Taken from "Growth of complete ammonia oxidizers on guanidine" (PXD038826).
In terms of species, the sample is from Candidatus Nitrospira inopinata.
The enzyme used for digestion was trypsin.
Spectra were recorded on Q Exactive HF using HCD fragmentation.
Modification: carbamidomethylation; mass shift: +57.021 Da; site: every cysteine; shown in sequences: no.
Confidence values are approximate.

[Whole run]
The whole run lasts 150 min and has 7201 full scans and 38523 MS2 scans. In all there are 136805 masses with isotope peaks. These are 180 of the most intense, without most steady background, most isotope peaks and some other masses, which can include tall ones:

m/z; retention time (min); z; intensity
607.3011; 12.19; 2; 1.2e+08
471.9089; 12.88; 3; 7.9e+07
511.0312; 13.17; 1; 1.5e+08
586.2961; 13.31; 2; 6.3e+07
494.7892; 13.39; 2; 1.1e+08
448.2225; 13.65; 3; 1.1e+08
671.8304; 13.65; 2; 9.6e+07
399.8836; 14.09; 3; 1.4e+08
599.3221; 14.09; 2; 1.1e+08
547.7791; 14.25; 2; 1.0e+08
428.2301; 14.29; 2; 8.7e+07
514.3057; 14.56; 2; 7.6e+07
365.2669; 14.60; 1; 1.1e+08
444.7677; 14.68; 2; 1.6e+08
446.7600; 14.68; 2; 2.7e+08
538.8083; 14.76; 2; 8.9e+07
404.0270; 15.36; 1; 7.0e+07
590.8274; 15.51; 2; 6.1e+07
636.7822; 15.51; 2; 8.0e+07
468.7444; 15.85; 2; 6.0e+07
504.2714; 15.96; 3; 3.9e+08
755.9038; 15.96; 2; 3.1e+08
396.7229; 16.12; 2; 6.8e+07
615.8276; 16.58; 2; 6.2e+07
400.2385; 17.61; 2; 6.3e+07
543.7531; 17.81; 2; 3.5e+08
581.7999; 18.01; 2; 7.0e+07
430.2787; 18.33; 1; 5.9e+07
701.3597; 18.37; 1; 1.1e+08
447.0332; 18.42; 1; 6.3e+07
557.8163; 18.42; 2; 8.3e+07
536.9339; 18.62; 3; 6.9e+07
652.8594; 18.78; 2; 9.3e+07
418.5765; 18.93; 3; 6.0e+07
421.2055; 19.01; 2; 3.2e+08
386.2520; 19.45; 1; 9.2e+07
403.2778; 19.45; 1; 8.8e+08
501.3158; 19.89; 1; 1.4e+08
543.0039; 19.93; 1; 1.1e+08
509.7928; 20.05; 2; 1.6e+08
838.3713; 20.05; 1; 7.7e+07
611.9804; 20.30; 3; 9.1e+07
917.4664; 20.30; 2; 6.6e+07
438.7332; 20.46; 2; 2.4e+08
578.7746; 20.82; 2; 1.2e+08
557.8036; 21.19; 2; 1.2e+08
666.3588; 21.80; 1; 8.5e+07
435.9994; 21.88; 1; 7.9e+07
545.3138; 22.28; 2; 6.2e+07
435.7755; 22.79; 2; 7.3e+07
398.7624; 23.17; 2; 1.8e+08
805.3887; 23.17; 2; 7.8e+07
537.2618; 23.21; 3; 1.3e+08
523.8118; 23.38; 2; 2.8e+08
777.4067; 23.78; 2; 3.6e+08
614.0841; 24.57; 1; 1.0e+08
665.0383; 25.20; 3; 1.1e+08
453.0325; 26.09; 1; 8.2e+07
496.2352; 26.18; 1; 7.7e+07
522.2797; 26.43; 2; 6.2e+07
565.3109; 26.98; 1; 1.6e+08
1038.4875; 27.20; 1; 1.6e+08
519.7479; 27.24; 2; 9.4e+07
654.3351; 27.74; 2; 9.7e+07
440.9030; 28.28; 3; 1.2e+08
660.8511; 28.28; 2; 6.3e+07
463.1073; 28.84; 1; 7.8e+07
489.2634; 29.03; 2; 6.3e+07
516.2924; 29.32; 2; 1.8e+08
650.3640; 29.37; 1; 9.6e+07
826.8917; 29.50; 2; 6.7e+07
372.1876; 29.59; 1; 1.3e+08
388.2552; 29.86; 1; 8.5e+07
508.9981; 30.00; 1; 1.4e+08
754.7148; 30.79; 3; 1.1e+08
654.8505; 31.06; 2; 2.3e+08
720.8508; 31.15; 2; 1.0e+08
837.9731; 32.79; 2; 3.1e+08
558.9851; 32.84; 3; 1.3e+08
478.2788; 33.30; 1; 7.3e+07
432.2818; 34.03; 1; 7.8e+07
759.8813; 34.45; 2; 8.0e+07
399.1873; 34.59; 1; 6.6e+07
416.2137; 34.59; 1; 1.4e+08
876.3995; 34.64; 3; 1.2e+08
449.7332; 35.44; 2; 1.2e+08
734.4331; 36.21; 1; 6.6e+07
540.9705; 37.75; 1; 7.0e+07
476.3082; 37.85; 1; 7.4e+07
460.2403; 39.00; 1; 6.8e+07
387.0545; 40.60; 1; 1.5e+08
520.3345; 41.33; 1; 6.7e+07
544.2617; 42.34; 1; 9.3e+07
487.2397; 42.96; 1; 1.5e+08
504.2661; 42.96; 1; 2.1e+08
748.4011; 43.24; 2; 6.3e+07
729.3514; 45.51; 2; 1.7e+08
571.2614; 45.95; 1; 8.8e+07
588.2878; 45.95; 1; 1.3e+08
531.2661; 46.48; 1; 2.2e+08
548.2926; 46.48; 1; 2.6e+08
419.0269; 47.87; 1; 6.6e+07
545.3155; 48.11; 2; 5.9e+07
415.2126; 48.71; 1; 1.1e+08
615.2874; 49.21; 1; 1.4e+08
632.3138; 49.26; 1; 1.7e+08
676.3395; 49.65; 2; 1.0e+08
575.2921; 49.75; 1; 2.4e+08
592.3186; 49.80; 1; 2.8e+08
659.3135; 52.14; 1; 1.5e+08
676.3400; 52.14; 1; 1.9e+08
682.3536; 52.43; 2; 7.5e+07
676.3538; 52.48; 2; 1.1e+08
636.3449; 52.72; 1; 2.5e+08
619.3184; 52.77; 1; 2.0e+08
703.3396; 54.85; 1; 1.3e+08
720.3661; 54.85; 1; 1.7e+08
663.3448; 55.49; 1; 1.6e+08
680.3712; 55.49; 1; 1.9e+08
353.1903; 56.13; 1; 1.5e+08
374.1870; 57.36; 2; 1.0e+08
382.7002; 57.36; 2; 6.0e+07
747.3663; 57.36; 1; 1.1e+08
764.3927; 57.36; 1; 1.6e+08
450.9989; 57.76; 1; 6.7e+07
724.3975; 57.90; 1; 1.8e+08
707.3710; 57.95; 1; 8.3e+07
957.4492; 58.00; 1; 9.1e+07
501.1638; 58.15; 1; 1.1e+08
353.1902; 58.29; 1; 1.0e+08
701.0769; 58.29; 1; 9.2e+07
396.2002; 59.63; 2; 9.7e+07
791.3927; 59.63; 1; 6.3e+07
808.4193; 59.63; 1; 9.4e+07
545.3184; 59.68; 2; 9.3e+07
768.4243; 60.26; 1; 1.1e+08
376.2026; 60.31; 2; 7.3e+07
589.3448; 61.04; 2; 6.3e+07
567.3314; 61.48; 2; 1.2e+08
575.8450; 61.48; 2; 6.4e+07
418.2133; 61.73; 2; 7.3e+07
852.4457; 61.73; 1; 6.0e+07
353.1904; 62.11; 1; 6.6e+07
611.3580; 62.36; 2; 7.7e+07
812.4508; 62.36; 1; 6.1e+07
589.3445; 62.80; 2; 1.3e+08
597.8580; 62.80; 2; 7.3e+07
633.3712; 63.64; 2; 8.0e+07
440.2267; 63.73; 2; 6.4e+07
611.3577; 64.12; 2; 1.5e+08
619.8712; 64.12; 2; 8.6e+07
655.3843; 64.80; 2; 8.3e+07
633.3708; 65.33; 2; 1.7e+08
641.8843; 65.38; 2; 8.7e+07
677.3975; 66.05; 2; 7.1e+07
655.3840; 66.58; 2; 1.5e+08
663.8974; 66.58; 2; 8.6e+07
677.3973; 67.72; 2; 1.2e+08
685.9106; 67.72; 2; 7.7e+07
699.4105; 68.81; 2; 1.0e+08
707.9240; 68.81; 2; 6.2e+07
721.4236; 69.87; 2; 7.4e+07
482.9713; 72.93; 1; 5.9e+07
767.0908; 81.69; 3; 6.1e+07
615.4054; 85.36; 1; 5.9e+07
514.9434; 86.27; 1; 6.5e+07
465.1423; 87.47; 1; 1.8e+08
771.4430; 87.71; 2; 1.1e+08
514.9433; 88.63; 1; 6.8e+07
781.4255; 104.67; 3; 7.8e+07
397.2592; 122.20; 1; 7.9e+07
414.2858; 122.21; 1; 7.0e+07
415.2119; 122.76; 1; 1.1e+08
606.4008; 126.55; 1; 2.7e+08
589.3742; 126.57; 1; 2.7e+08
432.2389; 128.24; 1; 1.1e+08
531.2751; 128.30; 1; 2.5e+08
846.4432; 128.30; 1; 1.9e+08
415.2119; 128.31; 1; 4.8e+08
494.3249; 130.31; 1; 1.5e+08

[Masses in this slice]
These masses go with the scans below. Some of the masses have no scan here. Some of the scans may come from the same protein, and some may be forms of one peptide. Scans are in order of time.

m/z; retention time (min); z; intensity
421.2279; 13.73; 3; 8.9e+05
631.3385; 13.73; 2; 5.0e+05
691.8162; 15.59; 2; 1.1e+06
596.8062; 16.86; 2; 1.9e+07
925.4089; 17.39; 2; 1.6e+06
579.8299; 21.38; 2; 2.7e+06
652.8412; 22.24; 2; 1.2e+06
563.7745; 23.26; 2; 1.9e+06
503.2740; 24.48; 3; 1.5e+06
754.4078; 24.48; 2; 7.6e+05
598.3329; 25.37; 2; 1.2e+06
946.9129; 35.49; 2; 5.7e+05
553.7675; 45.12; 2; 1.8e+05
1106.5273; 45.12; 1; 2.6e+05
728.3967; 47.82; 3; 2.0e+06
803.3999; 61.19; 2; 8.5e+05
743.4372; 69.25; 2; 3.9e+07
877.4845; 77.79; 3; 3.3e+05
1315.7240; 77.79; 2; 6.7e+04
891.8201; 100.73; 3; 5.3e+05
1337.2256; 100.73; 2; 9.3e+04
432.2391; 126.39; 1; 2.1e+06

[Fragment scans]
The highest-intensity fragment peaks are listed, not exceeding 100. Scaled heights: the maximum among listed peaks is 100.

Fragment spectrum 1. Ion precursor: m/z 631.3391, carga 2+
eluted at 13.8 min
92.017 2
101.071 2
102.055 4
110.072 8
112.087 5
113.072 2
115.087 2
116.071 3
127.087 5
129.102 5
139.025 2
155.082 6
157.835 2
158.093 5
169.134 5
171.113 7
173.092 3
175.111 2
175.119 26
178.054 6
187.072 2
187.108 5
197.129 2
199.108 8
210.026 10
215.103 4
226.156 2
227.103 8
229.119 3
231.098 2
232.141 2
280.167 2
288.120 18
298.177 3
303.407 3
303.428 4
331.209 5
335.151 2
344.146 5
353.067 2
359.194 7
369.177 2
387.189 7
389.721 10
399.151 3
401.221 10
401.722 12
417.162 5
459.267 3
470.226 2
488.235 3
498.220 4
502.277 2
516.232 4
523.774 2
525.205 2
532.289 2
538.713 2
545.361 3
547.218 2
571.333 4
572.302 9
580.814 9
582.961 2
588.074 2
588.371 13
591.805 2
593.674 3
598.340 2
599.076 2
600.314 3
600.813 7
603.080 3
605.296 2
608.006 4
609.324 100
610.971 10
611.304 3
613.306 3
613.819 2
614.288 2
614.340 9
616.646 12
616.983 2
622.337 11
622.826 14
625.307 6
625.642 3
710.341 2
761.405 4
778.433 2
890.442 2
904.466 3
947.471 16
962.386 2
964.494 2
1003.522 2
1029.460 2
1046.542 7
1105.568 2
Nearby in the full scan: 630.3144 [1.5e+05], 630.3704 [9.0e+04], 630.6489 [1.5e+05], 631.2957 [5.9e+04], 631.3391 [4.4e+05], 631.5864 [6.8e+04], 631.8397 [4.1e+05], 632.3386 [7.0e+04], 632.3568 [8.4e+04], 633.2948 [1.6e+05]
Proposed peptide: TPVGEYRVQGR
ID confidence: 98%
Explained peaks: 101.071: immonium Q, 102.055: immonium E, 112.087: immonium R-NH3, 158.093: y1-NH3, 171.113: a2, 175.119: y1, 199.108: b2, 232.141: y2, 280.167: b3-H2O, 298.177: b3, 389.721: y6++, 459.267: y4, 523.774: y9-NH3++, 532.289: y9++, 572.302: y10-NH3++, 580.814: y10++, 598.340: y5-NH3, 622.337: precursor-H2O++, 622.826: precursor-NH3++, 761.405: y6-NH3, 778.433: y6, 890.442: y7-NH3, 947.471: y8-NH3, 964.494: y8, 1046.542: y9-NH3

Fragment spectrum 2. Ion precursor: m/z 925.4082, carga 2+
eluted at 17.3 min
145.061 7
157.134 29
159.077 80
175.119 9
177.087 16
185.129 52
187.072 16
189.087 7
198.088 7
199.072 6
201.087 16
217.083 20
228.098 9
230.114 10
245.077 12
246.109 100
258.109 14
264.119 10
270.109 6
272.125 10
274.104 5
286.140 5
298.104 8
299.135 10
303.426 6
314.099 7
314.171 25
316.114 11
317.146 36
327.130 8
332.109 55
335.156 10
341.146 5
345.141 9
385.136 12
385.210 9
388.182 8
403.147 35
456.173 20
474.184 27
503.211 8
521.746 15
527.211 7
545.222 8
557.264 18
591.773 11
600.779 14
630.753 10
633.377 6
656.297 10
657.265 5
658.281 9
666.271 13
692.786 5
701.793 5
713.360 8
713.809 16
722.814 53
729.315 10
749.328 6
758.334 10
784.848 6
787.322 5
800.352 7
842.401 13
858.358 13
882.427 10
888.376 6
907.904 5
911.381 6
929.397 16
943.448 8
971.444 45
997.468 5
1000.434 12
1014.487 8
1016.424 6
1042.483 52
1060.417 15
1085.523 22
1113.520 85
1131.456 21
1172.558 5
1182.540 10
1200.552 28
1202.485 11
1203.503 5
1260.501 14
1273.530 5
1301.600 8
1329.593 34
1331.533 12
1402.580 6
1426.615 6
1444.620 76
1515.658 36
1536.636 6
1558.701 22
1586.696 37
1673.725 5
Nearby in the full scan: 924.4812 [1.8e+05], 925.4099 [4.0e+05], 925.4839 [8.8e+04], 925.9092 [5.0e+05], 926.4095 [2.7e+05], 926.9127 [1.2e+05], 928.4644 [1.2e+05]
Proposed peptide: LAEAGDREEAASEDAASGT
ID confidence: 99%
Explained peaks: 145.061: internal SG, 157.134: a2, 159.077: y2-H2O, 177.087: y2, 185.129: b2, 187.072: internal DA, 189.087: internal SE-CO, 199.072: internal SE-H2O, 201.087: internal AE, 217.083: internal SE, 230.114: internal AAS, 245.077: internal ED, 246.109: y3-H2O, 258.109: internal EAG, 264.119: y3, 272.125: internal AEA, 298.104: internal EDA-H2O, 314.099: internal SED-H2O, 314.171: b3, 316.114: internal EDA, 317.146: y4-H2O, 332.109: internal SED, 335.156: y4, 345.141: internal DAAS, 385.210: b4, 388.182: y5-H2O, 403.147: internal ASED, 503.211: y6-H2O, 521.746: b10++, 591.773: b12-H2O++, 600.779: b12++, 656.297: b13-H2O++, 713.360: b7, 713.809: b14-H2O++, 722.814: b14++, 749.328: b15-H2O++, 758.334: b15++, 784.848: b16-H2O++, 842.401: b8, 943.448: a9, 971.444: b9, 1014.487: a10, 1042.483: b10, 1085.523: a11, 1113.520: b11, 1172.558: a12, 1182.540: b12-H2O, 1200.552: b12, 1301.600: a13, 1329.593: b13, 1426.615: b14-H2O, 1444.620: b14, 1515.658: b15, 1536.636: y16, 1558.701: a16, 1586.696: b16, 1673.725: b17

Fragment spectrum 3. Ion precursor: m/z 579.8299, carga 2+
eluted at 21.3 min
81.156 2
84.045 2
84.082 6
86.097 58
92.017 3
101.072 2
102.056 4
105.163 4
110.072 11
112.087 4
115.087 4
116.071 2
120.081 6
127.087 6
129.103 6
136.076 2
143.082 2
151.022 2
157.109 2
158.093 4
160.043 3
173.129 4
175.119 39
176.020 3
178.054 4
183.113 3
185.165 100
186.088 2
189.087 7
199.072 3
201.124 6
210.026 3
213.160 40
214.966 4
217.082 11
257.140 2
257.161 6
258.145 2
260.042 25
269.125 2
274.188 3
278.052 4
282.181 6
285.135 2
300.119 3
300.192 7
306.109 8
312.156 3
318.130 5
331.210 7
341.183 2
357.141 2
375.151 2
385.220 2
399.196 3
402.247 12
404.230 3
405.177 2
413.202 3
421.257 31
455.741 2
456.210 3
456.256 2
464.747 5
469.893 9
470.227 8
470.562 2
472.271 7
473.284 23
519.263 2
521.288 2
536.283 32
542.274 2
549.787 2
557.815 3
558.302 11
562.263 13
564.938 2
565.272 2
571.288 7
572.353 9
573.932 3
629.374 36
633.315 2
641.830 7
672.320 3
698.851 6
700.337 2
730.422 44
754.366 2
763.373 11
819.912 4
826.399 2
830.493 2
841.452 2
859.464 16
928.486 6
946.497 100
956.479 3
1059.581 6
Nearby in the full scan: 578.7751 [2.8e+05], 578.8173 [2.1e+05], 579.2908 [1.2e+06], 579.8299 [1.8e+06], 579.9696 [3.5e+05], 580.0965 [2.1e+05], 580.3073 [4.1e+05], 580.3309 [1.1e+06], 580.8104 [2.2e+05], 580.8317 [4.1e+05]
Proposed peptide: VLSETGVAAGVR
ID confidence: 99%
Explained peaks: 84.045: immonium E-H2O, 86.097: immonium L/I, 102.056: immonium E, 112.087: immonium R-NH3, 115.087: internal AA-CO, 143.082: internal AA, 157.109: y1-H2O, 158.093: y1-NH3, 173.129: internal LS-CO, 175.119: y1, 183.113: internal LS-H2O, 185.165: a2, 189.087: internal SE-CO, 199.072: internal SE-H2O, 201.124: internal LS, 213.160: b2, 217.082: internal SE, 257.161: y2-NH3, 258.145: internal TGV, 274.188: y2, 282.181: b3-H2O, 300.119: internal SET-H2O, 300.192: b3, 318.130: internal SET, 331.210: y3, 375.151: internal SETG, 385.220: y4-NH3, 402.247: y4, 456.256: y5-NH3, 464.747: y10-H2O++, 473.284: y5, 521.288: y11-H2O++, 572.353: y6, 629.374: y7, 730.422: y8, 841.452: y9-H2O, 859.464: y9, 928.486: y10-H2O, 946.497: y10, 1059.581: y11

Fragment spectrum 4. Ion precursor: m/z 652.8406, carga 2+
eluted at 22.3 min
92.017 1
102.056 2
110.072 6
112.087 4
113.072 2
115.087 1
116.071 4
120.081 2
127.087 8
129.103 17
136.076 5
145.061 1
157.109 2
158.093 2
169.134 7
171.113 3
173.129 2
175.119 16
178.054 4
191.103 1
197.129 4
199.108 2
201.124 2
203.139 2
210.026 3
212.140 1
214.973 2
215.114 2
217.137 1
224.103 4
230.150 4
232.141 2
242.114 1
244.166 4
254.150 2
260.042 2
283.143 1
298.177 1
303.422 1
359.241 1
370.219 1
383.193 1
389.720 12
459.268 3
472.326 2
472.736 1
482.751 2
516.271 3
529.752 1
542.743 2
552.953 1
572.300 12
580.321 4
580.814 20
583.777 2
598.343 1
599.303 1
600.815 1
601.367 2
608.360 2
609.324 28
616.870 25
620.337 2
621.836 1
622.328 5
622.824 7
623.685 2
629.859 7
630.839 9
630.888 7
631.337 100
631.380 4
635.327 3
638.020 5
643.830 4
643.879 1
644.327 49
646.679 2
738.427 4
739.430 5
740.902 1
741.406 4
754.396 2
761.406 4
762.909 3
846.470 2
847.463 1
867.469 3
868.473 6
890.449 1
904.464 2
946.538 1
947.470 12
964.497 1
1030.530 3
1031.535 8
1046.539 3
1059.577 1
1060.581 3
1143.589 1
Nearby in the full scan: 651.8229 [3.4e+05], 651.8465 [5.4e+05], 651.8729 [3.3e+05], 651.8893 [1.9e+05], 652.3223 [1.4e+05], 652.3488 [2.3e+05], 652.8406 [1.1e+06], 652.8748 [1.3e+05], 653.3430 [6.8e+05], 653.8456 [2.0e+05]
Compared with scan 1, this peptide measures about 43.00 Da heavier. Recurring here: scan 1's y1, y2, y4, y6++, y8 and y10++. Moved by the same mass: scan 1's b2 to 242.114.
Proposed peptide: [Carbamyl]-TPVGEYRVQGR
ID confidence: 90%
Explained peaks: 102.056: immonium E, 112.087: immonium R-NH3, 136.076: immonium Y, 145.061: b1, 157.109: y1-H2O, 158.093: y1-NH3, 175.119: y1, 215.114: y2-NH3, 224.103: b2-H2O, 232.141: y2, 242.114: b2, 254.150: internal PVG, 383.193: internal PVGE, 389.720: y6++, 459.268: y4, 482.751: y8++, 572.300: y10-NH3++, 580.814: y10++, 598.343: y5-NH3, 643.830: precursor-H2O++, 644.327: precursor-NH3++, 761.406: y6-NH3, 890.449: y7-NH3, 947.470: y8-NH3, 964.497: y8, 1046.539: y9-NH3, 1143.589: y10-NH3

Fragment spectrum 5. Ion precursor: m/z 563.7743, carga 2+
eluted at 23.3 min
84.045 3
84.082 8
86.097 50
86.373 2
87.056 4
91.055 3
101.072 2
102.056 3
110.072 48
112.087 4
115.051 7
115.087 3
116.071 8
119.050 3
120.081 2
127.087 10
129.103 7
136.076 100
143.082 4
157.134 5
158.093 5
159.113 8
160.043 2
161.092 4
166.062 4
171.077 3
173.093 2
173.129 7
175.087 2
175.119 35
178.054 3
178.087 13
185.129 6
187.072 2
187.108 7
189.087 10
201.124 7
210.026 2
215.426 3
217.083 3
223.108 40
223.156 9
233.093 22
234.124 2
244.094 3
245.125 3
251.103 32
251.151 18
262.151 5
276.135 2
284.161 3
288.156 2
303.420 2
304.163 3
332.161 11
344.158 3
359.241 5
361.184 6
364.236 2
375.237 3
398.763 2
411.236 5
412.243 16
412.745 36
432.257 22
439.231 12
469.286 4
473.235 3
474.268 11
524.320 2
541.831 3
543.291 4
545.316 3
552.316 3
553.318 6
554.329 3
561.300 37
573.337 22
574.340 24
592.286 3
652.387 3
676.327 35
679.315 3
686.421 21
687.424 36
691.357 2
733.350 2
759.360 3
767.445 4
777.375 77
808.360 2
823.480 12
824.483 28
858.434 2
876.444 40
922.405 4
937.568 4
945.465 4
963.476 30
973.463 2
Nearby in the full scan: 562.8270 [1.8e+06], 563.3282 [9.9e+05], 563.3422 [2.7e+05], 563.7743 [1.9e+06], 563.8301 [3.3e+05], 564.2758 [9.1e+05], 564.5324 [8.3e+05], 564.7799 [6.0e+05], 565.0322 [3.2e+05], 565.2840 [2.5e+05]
Proposed peptide: YSVTDEGLSR
ID confidence: 99%
Explained peaks: 84.045: immonium E-H2O, 86.097: immonium L/I, 102.056: immonium E, 112.087: immonium R-NH3, 136.076: immonium Y, 158.093: y1-NH3, 159.113: internal SV-CO, 173.129: internal VT-CO, 175.119: y1, 187.072: internal EG, 187.108: internal SV, 201.124: internal VT, 217.083: internal TD, 223.108: a2, 233.093: b2-H2O, 245.125: y2-NH3, 251.103: b2, 262.151: y2, 288.156: internal SVT, 332.161: b3-H2O, 375.237: y3, 432.257: y4, 473.235: y9-H2O++, 543.291: y5-H2O, 561.300: y5, 676.327: y6, 759.360: y7-H2O, 777.375: y7, 858.434: y8-H2O, 876.444: y8, 945.465: y9-H2O, 963.476: y9
Probable second peptide in the scan: STIHLVIGER, 2+, precursor 562.83. Ions: 189.087: b2, 304.163: y2, 361.184: y3, 439.231: b4, 474.268: y4, 552.316: b5, 573.337: y5, 686.421: y6, 823.480: y7

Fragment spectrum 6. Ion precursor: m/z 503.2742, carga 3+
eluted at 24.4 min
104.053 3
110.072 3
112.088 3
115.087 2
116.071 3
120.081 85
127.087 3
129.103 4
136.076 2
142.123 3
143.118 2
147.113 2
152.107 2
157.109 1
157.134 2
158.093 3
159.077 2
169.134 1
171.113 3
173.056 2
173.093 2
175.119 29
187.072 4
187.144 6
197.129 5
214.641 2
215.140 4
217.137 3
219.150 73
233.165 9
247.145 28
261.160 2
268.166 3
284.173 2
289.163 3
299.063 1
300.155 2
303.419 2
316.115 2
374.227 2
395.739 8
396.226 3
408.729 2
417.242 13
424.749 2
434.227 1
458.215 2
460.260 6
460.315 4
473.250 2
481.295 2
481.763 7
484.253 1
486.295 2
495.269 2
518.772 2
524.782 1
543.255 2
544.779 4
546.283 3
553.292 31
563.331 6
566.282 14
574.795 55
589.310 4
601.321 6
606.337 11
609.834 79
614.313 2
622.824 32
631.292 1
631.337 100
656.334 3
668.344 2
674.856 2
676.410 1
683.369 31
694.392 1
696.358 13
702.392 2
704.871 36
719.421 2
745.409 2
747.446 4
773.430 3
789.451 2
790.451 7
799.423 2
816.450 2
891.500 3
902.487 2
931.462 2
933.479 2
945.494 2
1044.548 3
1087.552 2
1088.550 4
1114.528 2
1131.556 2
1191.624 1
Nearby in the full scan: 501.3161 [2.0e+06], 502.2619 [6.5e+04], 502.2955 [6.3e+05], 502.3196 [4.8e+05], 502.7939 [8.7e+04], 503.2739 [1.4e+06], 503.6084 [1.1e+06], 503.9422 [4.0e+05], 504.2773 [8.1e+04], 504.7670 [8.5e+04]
Proposed peptide: no peptide assigned

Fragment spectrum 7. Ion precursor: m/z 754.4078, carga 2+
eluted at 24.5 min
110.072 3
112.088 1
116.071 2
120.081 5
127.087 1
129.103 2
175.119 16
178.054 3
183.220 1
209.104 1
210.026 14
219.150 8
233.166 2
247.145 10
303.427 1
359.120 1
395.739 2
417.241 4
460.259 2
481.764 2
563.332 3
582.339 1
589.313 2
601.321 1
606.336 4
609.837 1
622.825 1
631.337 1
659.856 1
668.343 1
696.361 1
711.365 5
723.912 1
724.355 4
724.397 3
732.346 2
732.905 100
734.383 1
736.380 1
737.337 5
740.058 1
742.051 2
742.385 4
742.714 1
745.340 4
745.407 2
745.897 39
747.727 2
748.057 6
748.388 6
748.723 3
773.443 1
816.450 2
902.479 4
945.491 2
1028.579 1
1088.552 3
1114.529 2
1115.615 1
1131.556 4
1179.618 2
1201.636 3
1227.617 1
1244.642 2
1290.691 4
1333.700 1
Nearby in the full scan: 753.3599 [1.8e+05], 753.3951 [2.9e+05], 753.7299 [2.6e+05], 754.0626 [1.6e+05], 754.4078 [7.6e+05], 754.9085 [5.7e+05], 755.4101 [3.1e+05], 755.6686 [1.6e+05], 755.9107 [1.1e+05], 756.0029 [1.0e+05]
Proposed peptide: VFLGEEARPYK[Carbamyl]R
ID confidence: 40%
Explained peaks: 112.088: immonium R-NH3, 120.081: immonium F, 175.119: y1, 219.150: a2, 247.145: b2, 481.764: y7++, 589.313: y4-NH3, 606.336: y4, 622.825: y10-NH3++, 631.337: y10++, 696.361: y11-NH3++, 745.407: precursor-H2O++, 745.897: precursor-NH3++, 816.450: y6-NH3, 902.479: b8, 945.491: y7-NH3, 1131.556: y9-NH3, 1244.642: y10-NH3, 1333.700: b11

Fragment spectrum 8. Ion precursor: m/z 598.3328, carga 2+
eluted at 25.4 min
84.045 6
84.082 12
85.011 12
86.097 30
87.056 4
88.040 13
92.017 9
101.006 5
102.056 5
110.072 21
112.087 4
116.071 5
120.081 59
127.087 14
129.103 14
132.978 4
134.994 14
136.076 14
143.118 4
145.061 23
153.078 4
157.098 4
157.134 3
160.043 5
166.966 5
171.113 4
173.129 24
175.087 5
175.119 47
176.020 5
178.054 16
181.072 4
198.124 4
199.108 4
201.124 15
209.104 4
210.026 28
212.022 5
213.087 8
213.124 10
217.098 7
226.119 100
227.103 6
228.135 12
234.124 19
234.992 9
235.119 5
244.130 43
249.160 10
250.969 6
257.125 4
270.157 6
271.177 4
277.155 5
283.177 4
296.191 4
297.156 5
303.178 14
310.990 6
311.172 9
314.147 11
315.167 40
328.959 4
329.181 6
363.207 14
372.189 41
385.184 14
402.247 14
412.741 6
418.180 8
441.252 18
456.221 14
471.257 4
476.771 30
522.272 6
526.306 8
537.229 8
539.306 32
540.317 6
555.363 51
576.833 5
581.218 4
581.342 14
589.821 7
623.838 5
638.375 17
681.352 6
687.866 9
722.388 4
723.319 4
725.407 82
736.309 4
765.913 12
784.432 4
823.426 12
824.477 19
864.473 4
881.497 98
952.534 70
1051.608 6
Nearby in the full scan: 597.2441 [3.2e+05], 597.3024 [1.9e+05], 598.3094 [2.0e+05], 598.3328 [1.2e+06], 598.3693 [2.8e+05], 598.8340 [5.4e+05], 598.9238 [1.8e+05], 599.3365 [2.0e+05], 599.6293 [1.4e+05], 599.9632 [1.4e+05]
Proposed peptide: [Carbamyl]-TVAGVSVHVQR
ID confidence: 90%
Explained peaks: 84.045: immonium Q-NH3, 110.072: immonium H, 112.087: immonium R-NH3, 129.103: internal GV-CO, 143.118: internal VA-CO, 145.061: b1, 157.098: internal GV, 171.113: internal VA, 175.119: y1, 226.119: b2-H2O, 228.135: internal VQ, 244.130: b2, 297.156: b3-H2O, 303.178: y2, 315.167: b3, 363.207: y6++, 372.189: b4, 402.247: y3, 412.741: y7++, 441.252: y8++, 471.257: b5, 476.771: y9++, 526.306: y10++, 539.306: y4, 589.821: precursor-NH3++, 638.375: y5, 725.407: y6, 824.477: y7, 864.473: y8-NH3, 881.497: y8, 952.534: y9, 1051.608: y10

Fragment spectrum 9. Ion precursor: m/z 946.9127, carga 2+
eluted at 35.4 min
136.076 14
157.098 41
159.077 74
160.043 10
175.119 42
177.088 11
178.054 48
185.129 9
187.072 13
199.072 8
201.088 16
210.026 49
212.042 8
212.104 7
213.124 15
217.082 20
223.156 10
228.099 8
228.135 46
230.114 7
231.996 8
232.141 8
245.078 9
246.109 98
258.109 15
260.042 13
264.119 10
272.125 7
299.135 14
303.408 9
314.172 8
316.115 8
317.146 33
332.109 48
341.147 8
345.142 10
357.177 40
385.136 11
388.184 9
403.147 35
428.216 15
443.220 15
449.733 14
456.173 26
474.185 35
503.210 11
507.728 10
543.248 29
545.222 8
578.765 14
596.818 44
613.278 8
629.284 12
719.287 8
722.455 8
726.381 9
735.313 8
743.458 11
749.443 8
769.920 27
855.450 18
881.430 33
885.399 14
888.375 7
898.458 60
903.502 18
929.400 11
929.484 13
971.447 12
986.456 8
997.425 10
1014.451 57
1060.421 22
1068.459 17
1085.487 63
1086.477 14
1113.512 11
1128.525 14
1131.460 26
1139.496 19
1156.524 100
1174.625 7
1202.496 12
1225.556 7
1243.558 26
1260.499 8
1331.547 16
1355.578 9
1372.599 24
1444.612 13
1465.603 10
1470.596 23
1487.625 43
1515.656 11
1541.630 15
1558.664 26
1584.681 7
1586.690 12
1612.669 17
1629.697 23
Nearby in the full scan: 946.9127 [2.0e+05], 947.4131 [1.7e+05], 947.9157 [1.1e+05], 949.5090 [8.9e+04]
Against scan 2, this peptide measures about 43.01 Da heavier. Shared peaks include that scan's y2 and y3. Shifted by that mass: scan 2's b2 to 228.135, b3 to 357.177, b4 to 428.216, b9 to 1014.451, b10 to 1085.487.
Proposed peptide: [Carbamyl]-LAEAGDREEAASEDAASGT
ID confidence: 90%
Explained peaks: 157.098: b1, 159.077: y2-H2O, 177.088: y2, 187.072: internal DA, 199.072: internal SE-H2O, 201.088: internal AE, 212.104: internal AAS-H2O, 217.082: internal SE, 228.135: b2, 230.114: internal AAS, 245.078: internal ED, 246.109: y3-H2O, 258.109: internal EAG, 264.119: y3, 272.125: internal AEA, 316.115: internal EDA, 317.146: y4-H2O, 332.109: internal SED, 345.142: internal DAAS, 357.177: b3, 388.184: y5-H2O, 403.147: internal ASED, 428.216: b4, 503.210: y6-H2O, 507.728: b9++, 543.248: b10++, 578.765: b11++, 613.278: b12-H2O++, 719.287: y8-H2O, 735.313: b14-H2O++, 986.456: a9, 997.425: b9-NH3, 1014.451: b9, 1068.459: b10-NH3, 1085.487: b10, 1128.525: a11, 1139.496: b11-NH3, 1156.524: b11, 1225.556: b12-H2O, 1243.558: b12, 1355.578: b13-NH3, 1372.599: b13, 1465.603: y15, 1470.596: b14-NH3, 1487.625: b14, 1541.630: b15-NH3, 1558.664: b15, 1612.669: b16-NH3, 1629.697: b16

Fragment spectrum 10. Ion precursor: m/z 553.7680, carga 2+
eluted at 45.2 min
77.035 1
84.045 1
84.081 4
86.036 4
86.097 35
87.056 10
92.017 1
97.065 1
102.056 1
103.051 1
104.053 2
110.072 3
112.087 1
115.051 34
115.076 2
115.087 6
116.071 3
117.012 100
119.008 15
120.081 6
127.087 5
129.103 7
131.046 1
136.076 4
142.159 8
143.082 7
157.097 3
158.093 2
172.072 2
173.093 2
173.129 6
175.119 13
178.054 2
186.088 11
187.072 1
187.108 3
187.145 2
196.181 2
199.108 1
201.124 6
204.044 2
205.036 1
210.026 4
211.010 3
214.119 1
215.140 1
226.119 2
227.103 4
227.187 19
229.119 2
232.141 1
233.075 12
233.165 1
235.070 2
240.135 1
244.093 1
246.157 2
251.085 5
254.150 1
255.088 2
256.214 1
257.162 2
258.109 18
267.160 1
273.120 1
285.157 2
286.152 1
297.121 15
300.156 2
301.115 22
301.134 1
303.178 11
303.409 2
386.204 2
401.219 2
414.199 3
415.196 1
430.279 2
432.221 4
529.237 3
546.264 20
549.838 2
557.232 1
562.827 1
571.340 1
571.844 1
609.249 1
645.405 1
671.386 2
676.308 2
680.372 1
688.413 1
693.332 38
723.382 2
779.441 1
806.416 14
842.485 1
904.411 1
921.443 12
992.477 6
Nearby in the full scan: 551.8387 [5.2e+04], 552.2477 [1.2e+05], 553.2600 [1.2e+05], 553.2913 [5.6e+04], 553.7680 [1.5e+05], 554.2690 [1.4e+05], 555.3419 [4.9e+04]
Proposed peptide: [Carbamyl]-AADLFNEGAR
ID confidence: 90%
Explained peaks: 84.045: immonium E-H2O, 86.097: immonium L/I, 87.056: a1, 102.056: immonium E, 112.087: immonium R-NH3, 115.051: b1, 120.081: immonium F, 158.093: a2, 175.119: y1, 186.088: b2, 187.072: internal AD, 201.124: internal DL-CO, 229.119: internal DL, 244.093: internal NE, 246.157: y2, 258.109: internal EGA, 273.120: a3, 286.152: y3-NH3, 300.156: internal ADL, 301.115: b3, 303.178: y3, 386.204: a4, 414.199: b4, 415.196: y4-NH3, 432.221: y4, 529.237: y5-NH3, 546.264: y5, 676.308: y6-NH3, 693.332: y6, 806.416: y7, 904.411: y8-NH3, 921.443: y8, 992.477: y9

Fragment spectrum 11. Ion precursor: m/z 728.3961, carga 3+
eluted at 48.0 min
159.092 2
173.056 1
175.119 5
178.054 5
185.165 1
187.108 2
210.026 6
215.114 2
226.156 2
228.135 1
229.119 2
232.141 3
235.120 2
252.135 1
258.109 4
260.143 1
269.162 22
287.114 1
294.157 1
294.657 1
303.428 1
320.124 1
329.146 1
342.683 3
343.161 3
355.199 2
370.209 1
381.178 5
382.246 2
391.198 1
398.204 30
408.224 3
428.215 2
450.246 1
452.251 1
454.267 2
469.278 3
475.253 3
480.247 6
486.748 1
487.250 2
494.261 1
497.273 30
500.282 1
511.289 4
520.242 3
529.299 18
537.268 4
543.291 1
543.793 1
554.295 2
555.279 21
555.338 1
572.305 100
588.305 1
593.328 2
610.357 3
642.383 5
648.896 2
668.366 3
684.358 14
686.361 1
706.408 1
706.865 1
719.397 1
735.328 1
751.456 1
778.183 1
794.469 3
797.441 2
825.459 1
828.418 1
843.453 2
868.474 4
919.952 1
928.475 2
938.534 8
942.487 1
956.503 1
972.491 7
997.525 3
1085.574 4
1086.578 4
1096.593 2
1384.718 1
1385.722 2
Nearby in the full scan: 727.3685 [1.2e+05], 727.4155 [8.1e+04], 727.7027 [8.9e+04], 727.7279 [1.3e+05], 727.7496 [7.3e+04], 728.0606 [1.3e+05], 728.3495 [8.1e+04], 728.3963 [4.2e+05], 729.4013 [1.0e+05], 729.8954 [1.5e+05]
Proposed peptide: RLWVSSNELVEAIPHFQR picked at isotope +2
ID confidence: 90%
Explained peaks: 159.092: immonium W, 175.119: y1, 294.157: y4++, 294.657: y4++ isotope, 342.683: y5++, 450.246: y3, 486.748: b8++, 487.250: b8++ isotope, 543.291: b9++, 543.793: b9++ isotope, 555.338: b4, 684.358: y5, 797.441: y6, 843.453: b7, 868.474: y7, 956.503: y16++, 972.491: b8, 997.525: y8, 1085.574: b9, 1086.578: b9 isotope, 1096.593: y9, 1384.718: b12, 1385.722: b12 isotope

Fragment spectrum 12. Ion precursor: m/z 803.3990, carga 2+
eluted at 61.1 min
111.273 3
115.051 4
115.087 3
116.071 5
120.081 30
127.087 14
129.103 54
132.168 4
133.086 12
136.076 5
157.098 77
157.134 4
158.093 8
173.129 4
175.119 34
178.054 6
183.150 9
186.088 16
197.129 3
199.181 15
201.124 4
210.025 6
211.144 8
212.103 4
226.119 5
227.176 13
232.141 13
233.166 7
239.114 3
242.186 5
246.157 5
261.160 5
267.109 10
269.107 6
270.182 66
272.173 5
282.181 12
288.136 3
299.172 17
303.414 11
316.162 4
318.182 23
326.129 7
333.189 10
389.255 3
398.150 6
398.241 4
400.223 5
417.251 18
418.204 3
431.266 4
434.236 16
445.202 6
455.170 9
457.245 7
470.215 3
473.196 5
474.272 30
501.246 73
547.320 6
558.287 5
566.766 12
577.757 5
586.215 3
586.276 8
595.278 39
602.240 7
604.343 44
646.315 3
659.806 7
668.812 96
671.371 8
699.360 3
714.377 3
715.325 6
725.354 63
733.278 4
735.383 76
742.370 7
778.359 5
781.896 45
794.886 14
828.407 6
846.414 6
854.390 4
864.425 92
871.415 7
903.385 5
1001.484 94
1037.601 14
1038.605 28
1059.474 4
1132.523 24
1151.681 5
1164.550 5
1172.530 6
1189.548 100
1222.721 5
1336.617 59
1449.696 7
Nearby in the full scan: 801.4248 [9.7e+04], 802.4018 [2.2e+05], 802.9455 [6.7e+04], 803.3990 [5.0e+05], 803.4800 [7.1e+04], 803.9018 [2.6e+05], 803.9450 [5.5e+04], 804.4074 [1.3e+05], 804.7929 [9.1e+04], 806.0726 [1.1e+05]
Proposed peptide: [Carbamyl]-ILFGMHEMGLTSAR
ID confidence: 90%
Explained peaks: 120.081: immonium F, 129.103: a1, 157.098: b1, 158.093: y1-NH3, 175.119: y1, 233.166: internal LF-CO, 239.114: internal HE-CO, 242.186: a2, 246.157: y2, 261.160: internal LF, 267.109: internal HE, 269.107: internal MH, 270.182: b2, 316.162: y3-NH3, 318.182: internal LFG, 326.129: internal GMH, 333.189: y3, 389.255: a3, 398.150: internal MHE, 417.251: b3, 434.236: y4, 455.170: internal GMHE, 473.196: internal FGMH, 474.272: b4, 501.246: y9++, 547.320: y5, 566.766: y10++, 586.276: y11-H2O++, 595.278: y11++, 604.343: y6, 659.806: y12-H2O++, 668.812: y12++, 714.377: a6, 725.354: y13++, 735.383: y7, 742.370: b6, 794.886: precursor-NH3++, 846.414: y8-H2O, 864.425: y8, 871.415: b7, 1001.484: y9, 1059.474: b9, 1132.523: y10, 1172.530: y11-NH3, 1189.548: y11, 1336.617: y12, 1449.696: y13

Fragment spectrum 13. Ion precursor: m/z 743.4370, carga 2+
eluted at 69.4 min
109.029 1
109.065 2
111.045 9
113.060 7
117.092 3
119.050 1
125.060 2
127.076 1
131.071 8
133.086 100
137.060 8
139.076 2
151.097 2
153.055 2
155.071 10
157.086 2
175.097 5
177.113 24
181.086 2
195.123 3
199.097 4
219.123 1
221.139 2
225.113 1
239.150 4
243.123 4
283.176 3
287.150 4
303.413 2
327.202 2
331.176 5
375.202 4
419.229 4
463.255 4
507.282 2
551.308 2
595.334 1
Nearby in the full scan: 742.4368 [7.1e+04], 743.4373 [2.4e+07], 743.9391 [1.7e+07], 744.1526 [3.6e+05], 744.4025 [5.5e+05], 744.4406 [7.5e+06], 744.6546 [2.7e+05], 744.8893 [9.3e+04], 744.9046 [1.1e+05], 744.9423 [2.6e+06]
Proposed peptide: no reliable match

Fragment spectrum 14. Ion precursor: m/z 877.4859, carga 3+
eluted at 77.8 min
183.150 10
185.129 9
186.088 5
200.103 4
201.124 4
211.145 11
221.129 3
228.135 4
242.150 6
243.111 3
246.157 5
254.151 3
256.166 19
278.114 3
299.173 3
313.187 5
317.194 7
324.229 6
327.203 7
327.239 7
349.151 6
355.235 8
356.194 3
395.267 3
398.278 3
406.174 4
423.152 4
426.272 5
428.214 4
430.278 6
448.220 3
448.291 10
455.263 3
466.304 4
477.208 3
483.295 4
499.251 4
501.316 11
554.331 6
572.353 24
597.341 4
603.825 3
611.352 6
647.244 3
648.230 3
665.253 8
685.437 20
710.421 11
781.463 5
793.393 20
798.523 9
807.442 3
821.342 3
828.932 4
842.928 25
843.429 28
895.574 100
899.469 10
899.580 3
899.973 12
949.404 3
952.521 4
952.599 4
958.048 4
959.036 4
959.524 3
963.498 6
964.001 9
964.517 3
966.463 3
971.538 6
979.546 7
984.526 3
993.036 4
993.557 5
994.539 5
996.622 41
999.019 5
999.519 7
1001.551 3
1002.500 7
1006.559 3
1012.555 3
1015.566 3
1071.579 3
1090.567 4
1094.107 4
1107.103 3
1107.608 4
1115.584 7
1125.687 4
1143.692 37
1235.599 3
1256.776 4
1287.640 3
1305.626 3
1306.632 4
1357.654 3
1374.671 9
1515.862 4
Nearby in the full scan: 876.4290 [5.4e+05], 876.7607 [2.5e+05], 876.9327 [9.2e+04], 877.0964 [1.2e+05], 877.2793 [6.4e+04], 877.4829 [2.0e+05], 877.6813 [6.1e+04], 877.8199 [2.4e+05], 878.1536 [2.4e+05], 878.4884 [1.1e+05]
Proposed peptide: LAAVAQGVAGNYGSDLFTPLLAAIAAR
ID confidence: 99%
Explained peaks: 183.150: internal PL-CO, 185.129: b2, 186.088: internal QG, 200.103: internal AQ, 211.145: internal PL, 228.135: internal GVA, 242.150: internal AAV, 243.111: internal AGN, 246.157: y2, 256.166: b3, 278.114: internal NY, 299.173: internal VAQ, 313.187: internal AAVA, 317.194: y3, 324.229: internal PLL, 327.203: internal AAIA, 327.239: a4, 355.235: b4, 356.194: internal VAQG, 395.267: internal PLLA, 398.278: a5, 406.174: internal AGNY, 423.152: internal YGSD, 426.272: b5, 430.278: y4, 448.291: y9++, 466.304: internal PLLAA, 501.316: y5, 554.331: b6, 572.353: y6, 611.352: b7, 685.437: y7, 710.421: b8, 781.463: b9, 798.523: y8, 895.574: y9, 952.521: b11, 996.622: y10, 1001.551: y20-H2O++, 1115.584: b12, 1125.687: y11-H2O, 1143.692: y11, 1256.776: y12, 1357.654: b15-NH3, 1374.671: b15, 1515.862: y15

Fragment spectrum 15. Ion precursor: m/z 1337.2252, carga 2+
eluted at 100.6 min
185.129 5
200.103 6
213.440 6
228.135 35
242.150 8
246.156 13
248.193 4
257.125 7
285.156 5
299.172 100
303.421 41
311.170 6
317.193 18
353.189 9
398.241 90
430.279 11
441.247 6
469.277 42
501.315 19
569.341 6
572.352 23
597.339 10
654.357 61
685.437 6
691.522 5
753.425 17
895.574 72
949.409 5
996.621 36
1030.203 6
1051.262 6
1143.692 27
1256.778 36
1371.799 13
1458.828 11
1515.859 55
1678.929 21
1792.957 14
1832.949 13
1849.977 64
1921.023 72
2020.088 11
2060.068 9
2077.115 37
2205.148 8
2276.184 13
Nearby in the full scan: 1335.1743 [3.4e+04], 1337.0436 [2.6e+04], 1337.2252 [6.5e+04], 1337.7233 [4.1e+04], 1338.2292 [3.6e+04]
Relative to scan 14, this peptide measures about 43.00 Da heavier. Recurring here: scan 14's y5, y6, y7, y9, y10, y11, y12 and y15. Moved by the same mass: scan 14's b2 to 228.135, b3 to 299.172, b4 to 398.241, b5 to 469.277, b6 to 597.339.
Proposed peptide: [Carbamyl]-LAAVAQGVAGNYGSDLFTPLLAAIAAR
ID confidence: 90%
Explained peaks: 185.129: internal LA, 200.103: internal AQ, 228.135: b2, 242.150: internal AAV, 246.156: y2, 257.125: internal AQG, 285.156: internal QGV, 299.172: b3, 317.193: y3, 398.241: b4, 430.279: y4, 469.277: b5, 501.315: y5, 569.341: a6, 572.352: y6, 597.339: b6, 654.357: b7, 685.437: y7, 753.425: b8, 895.574: y9, 996.621: y10, 1143.692: y11, 1256.778: y12, 1371.799: y13, 1458.828: y14, 1515.859: y15, 1678.929: y16, 1792.957: y17, 1832.949: y18-NH3, 1849.977: y18, 1921.023: y19, 2020.088: y20, 2060.068: y21-NH3, 2077.115: y21, 2205.148: y22, 2276.184: y23

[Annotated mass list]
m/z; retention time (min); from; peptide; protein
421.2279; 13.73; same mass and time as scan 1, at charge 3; TPVGEYRVQGR; gyrA
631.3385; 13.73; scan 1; TPVGEYRVQGR; gyrA
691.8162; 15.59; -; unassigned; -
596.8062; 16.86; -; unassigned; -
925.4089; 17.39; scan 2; LAEAGDREEAASEDAASGT; gyrA
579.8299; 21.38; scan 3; VLSETGVAAGVR; alaS
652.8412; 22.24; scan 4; [Carbamyl]-TPVGEYRVQGR; gyrA
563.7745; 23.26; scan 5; YSVTDEGLSR; D-xylulose 5-phosphate/D-fructose 6-phosphate phosphoketolase (A0A0S4KMR1)
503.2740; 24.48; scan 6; unassigned; -
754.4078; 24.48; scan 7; VFLGEEARPYK[Carbamyl]R (only a guess); alaS, if the peptide is right
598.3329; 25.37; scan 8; [Carbamyl]-TVAGVSVHVQR; alaS
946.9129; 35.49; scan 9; [Carbamyl]-LAEAGDREEAASEDAASGT; gyrA
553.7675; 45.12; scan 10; [Carbamyl]-AADLFNEGAR; D-xylulose 5-phosphate/D-fructose 6-phosphate phosphoketolase (A0A0S4KMR1)
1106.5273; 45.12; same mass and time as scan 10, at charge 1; [Carbamyl]-AADLFNEGAR; D-xylulose 5-phosphate/D-fructose 6-phosphate phosphoketolase (A0A0S4KMR1)
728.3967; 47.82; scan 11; RLWVSSNELVEAIPHFQR picked at isotope +2; D-xylulose 5-phosphate/D-fructose 6-phosphate phosphoketolase (A0A0S4KMR1)
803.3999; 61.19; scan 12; [Carbamyl]-ILFGMHEMGLTSAR; gyrA
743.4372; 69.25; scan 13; probably an ethoxylated polymer, in a series with steps of C2H4O; -
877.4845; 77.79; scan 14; LAAVAQGVAGNYGSDLFTPLLAAIAAR; alaS
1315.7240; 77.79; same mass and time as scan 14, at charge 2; LAAVAQGVAGNYGSDLFTPLLAAIAAR; alaS
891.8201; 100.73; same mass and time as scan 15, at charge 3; [Carbamyl]-LAAVAQGVAGNYGSDLFTPLLAAIAAR; alaS
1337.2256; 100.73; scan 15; [Carbamyl]-LAAVAQGVAGNYGSDLFTPLLAAIAAR; alaS
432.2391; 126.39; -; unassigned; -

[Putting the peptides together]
- Scans 1, 2, 4, 9 and 12: 3 peptides of DNA gyrase subunit A (gyrA, A0A0S4KRK0, Candidatus Nitrospira). These scans cover residues 47-60, 724-734 and 808-826 of its 826 residues.
- Scans 3, 8, 14 and 15: 3 peptides of Alanine--tRNA ligase (alaS, A0A0S4KVW4, Candidatus Nitrospira). These scans cover residues 232-258, 683-694 and 766-776 of its 877 residues. Scan 7 may belong here too.
- Scans 5, 10 and 11: 3 peptides of D-xylulose 5-phosphate/D-fructose 6-phosphate phosphoketolase (NITINOP_0680, A0A0S4KMR1, Candidatus Nitrospira). These scans cover residues 165-174 and 372-399 of its 827 residues.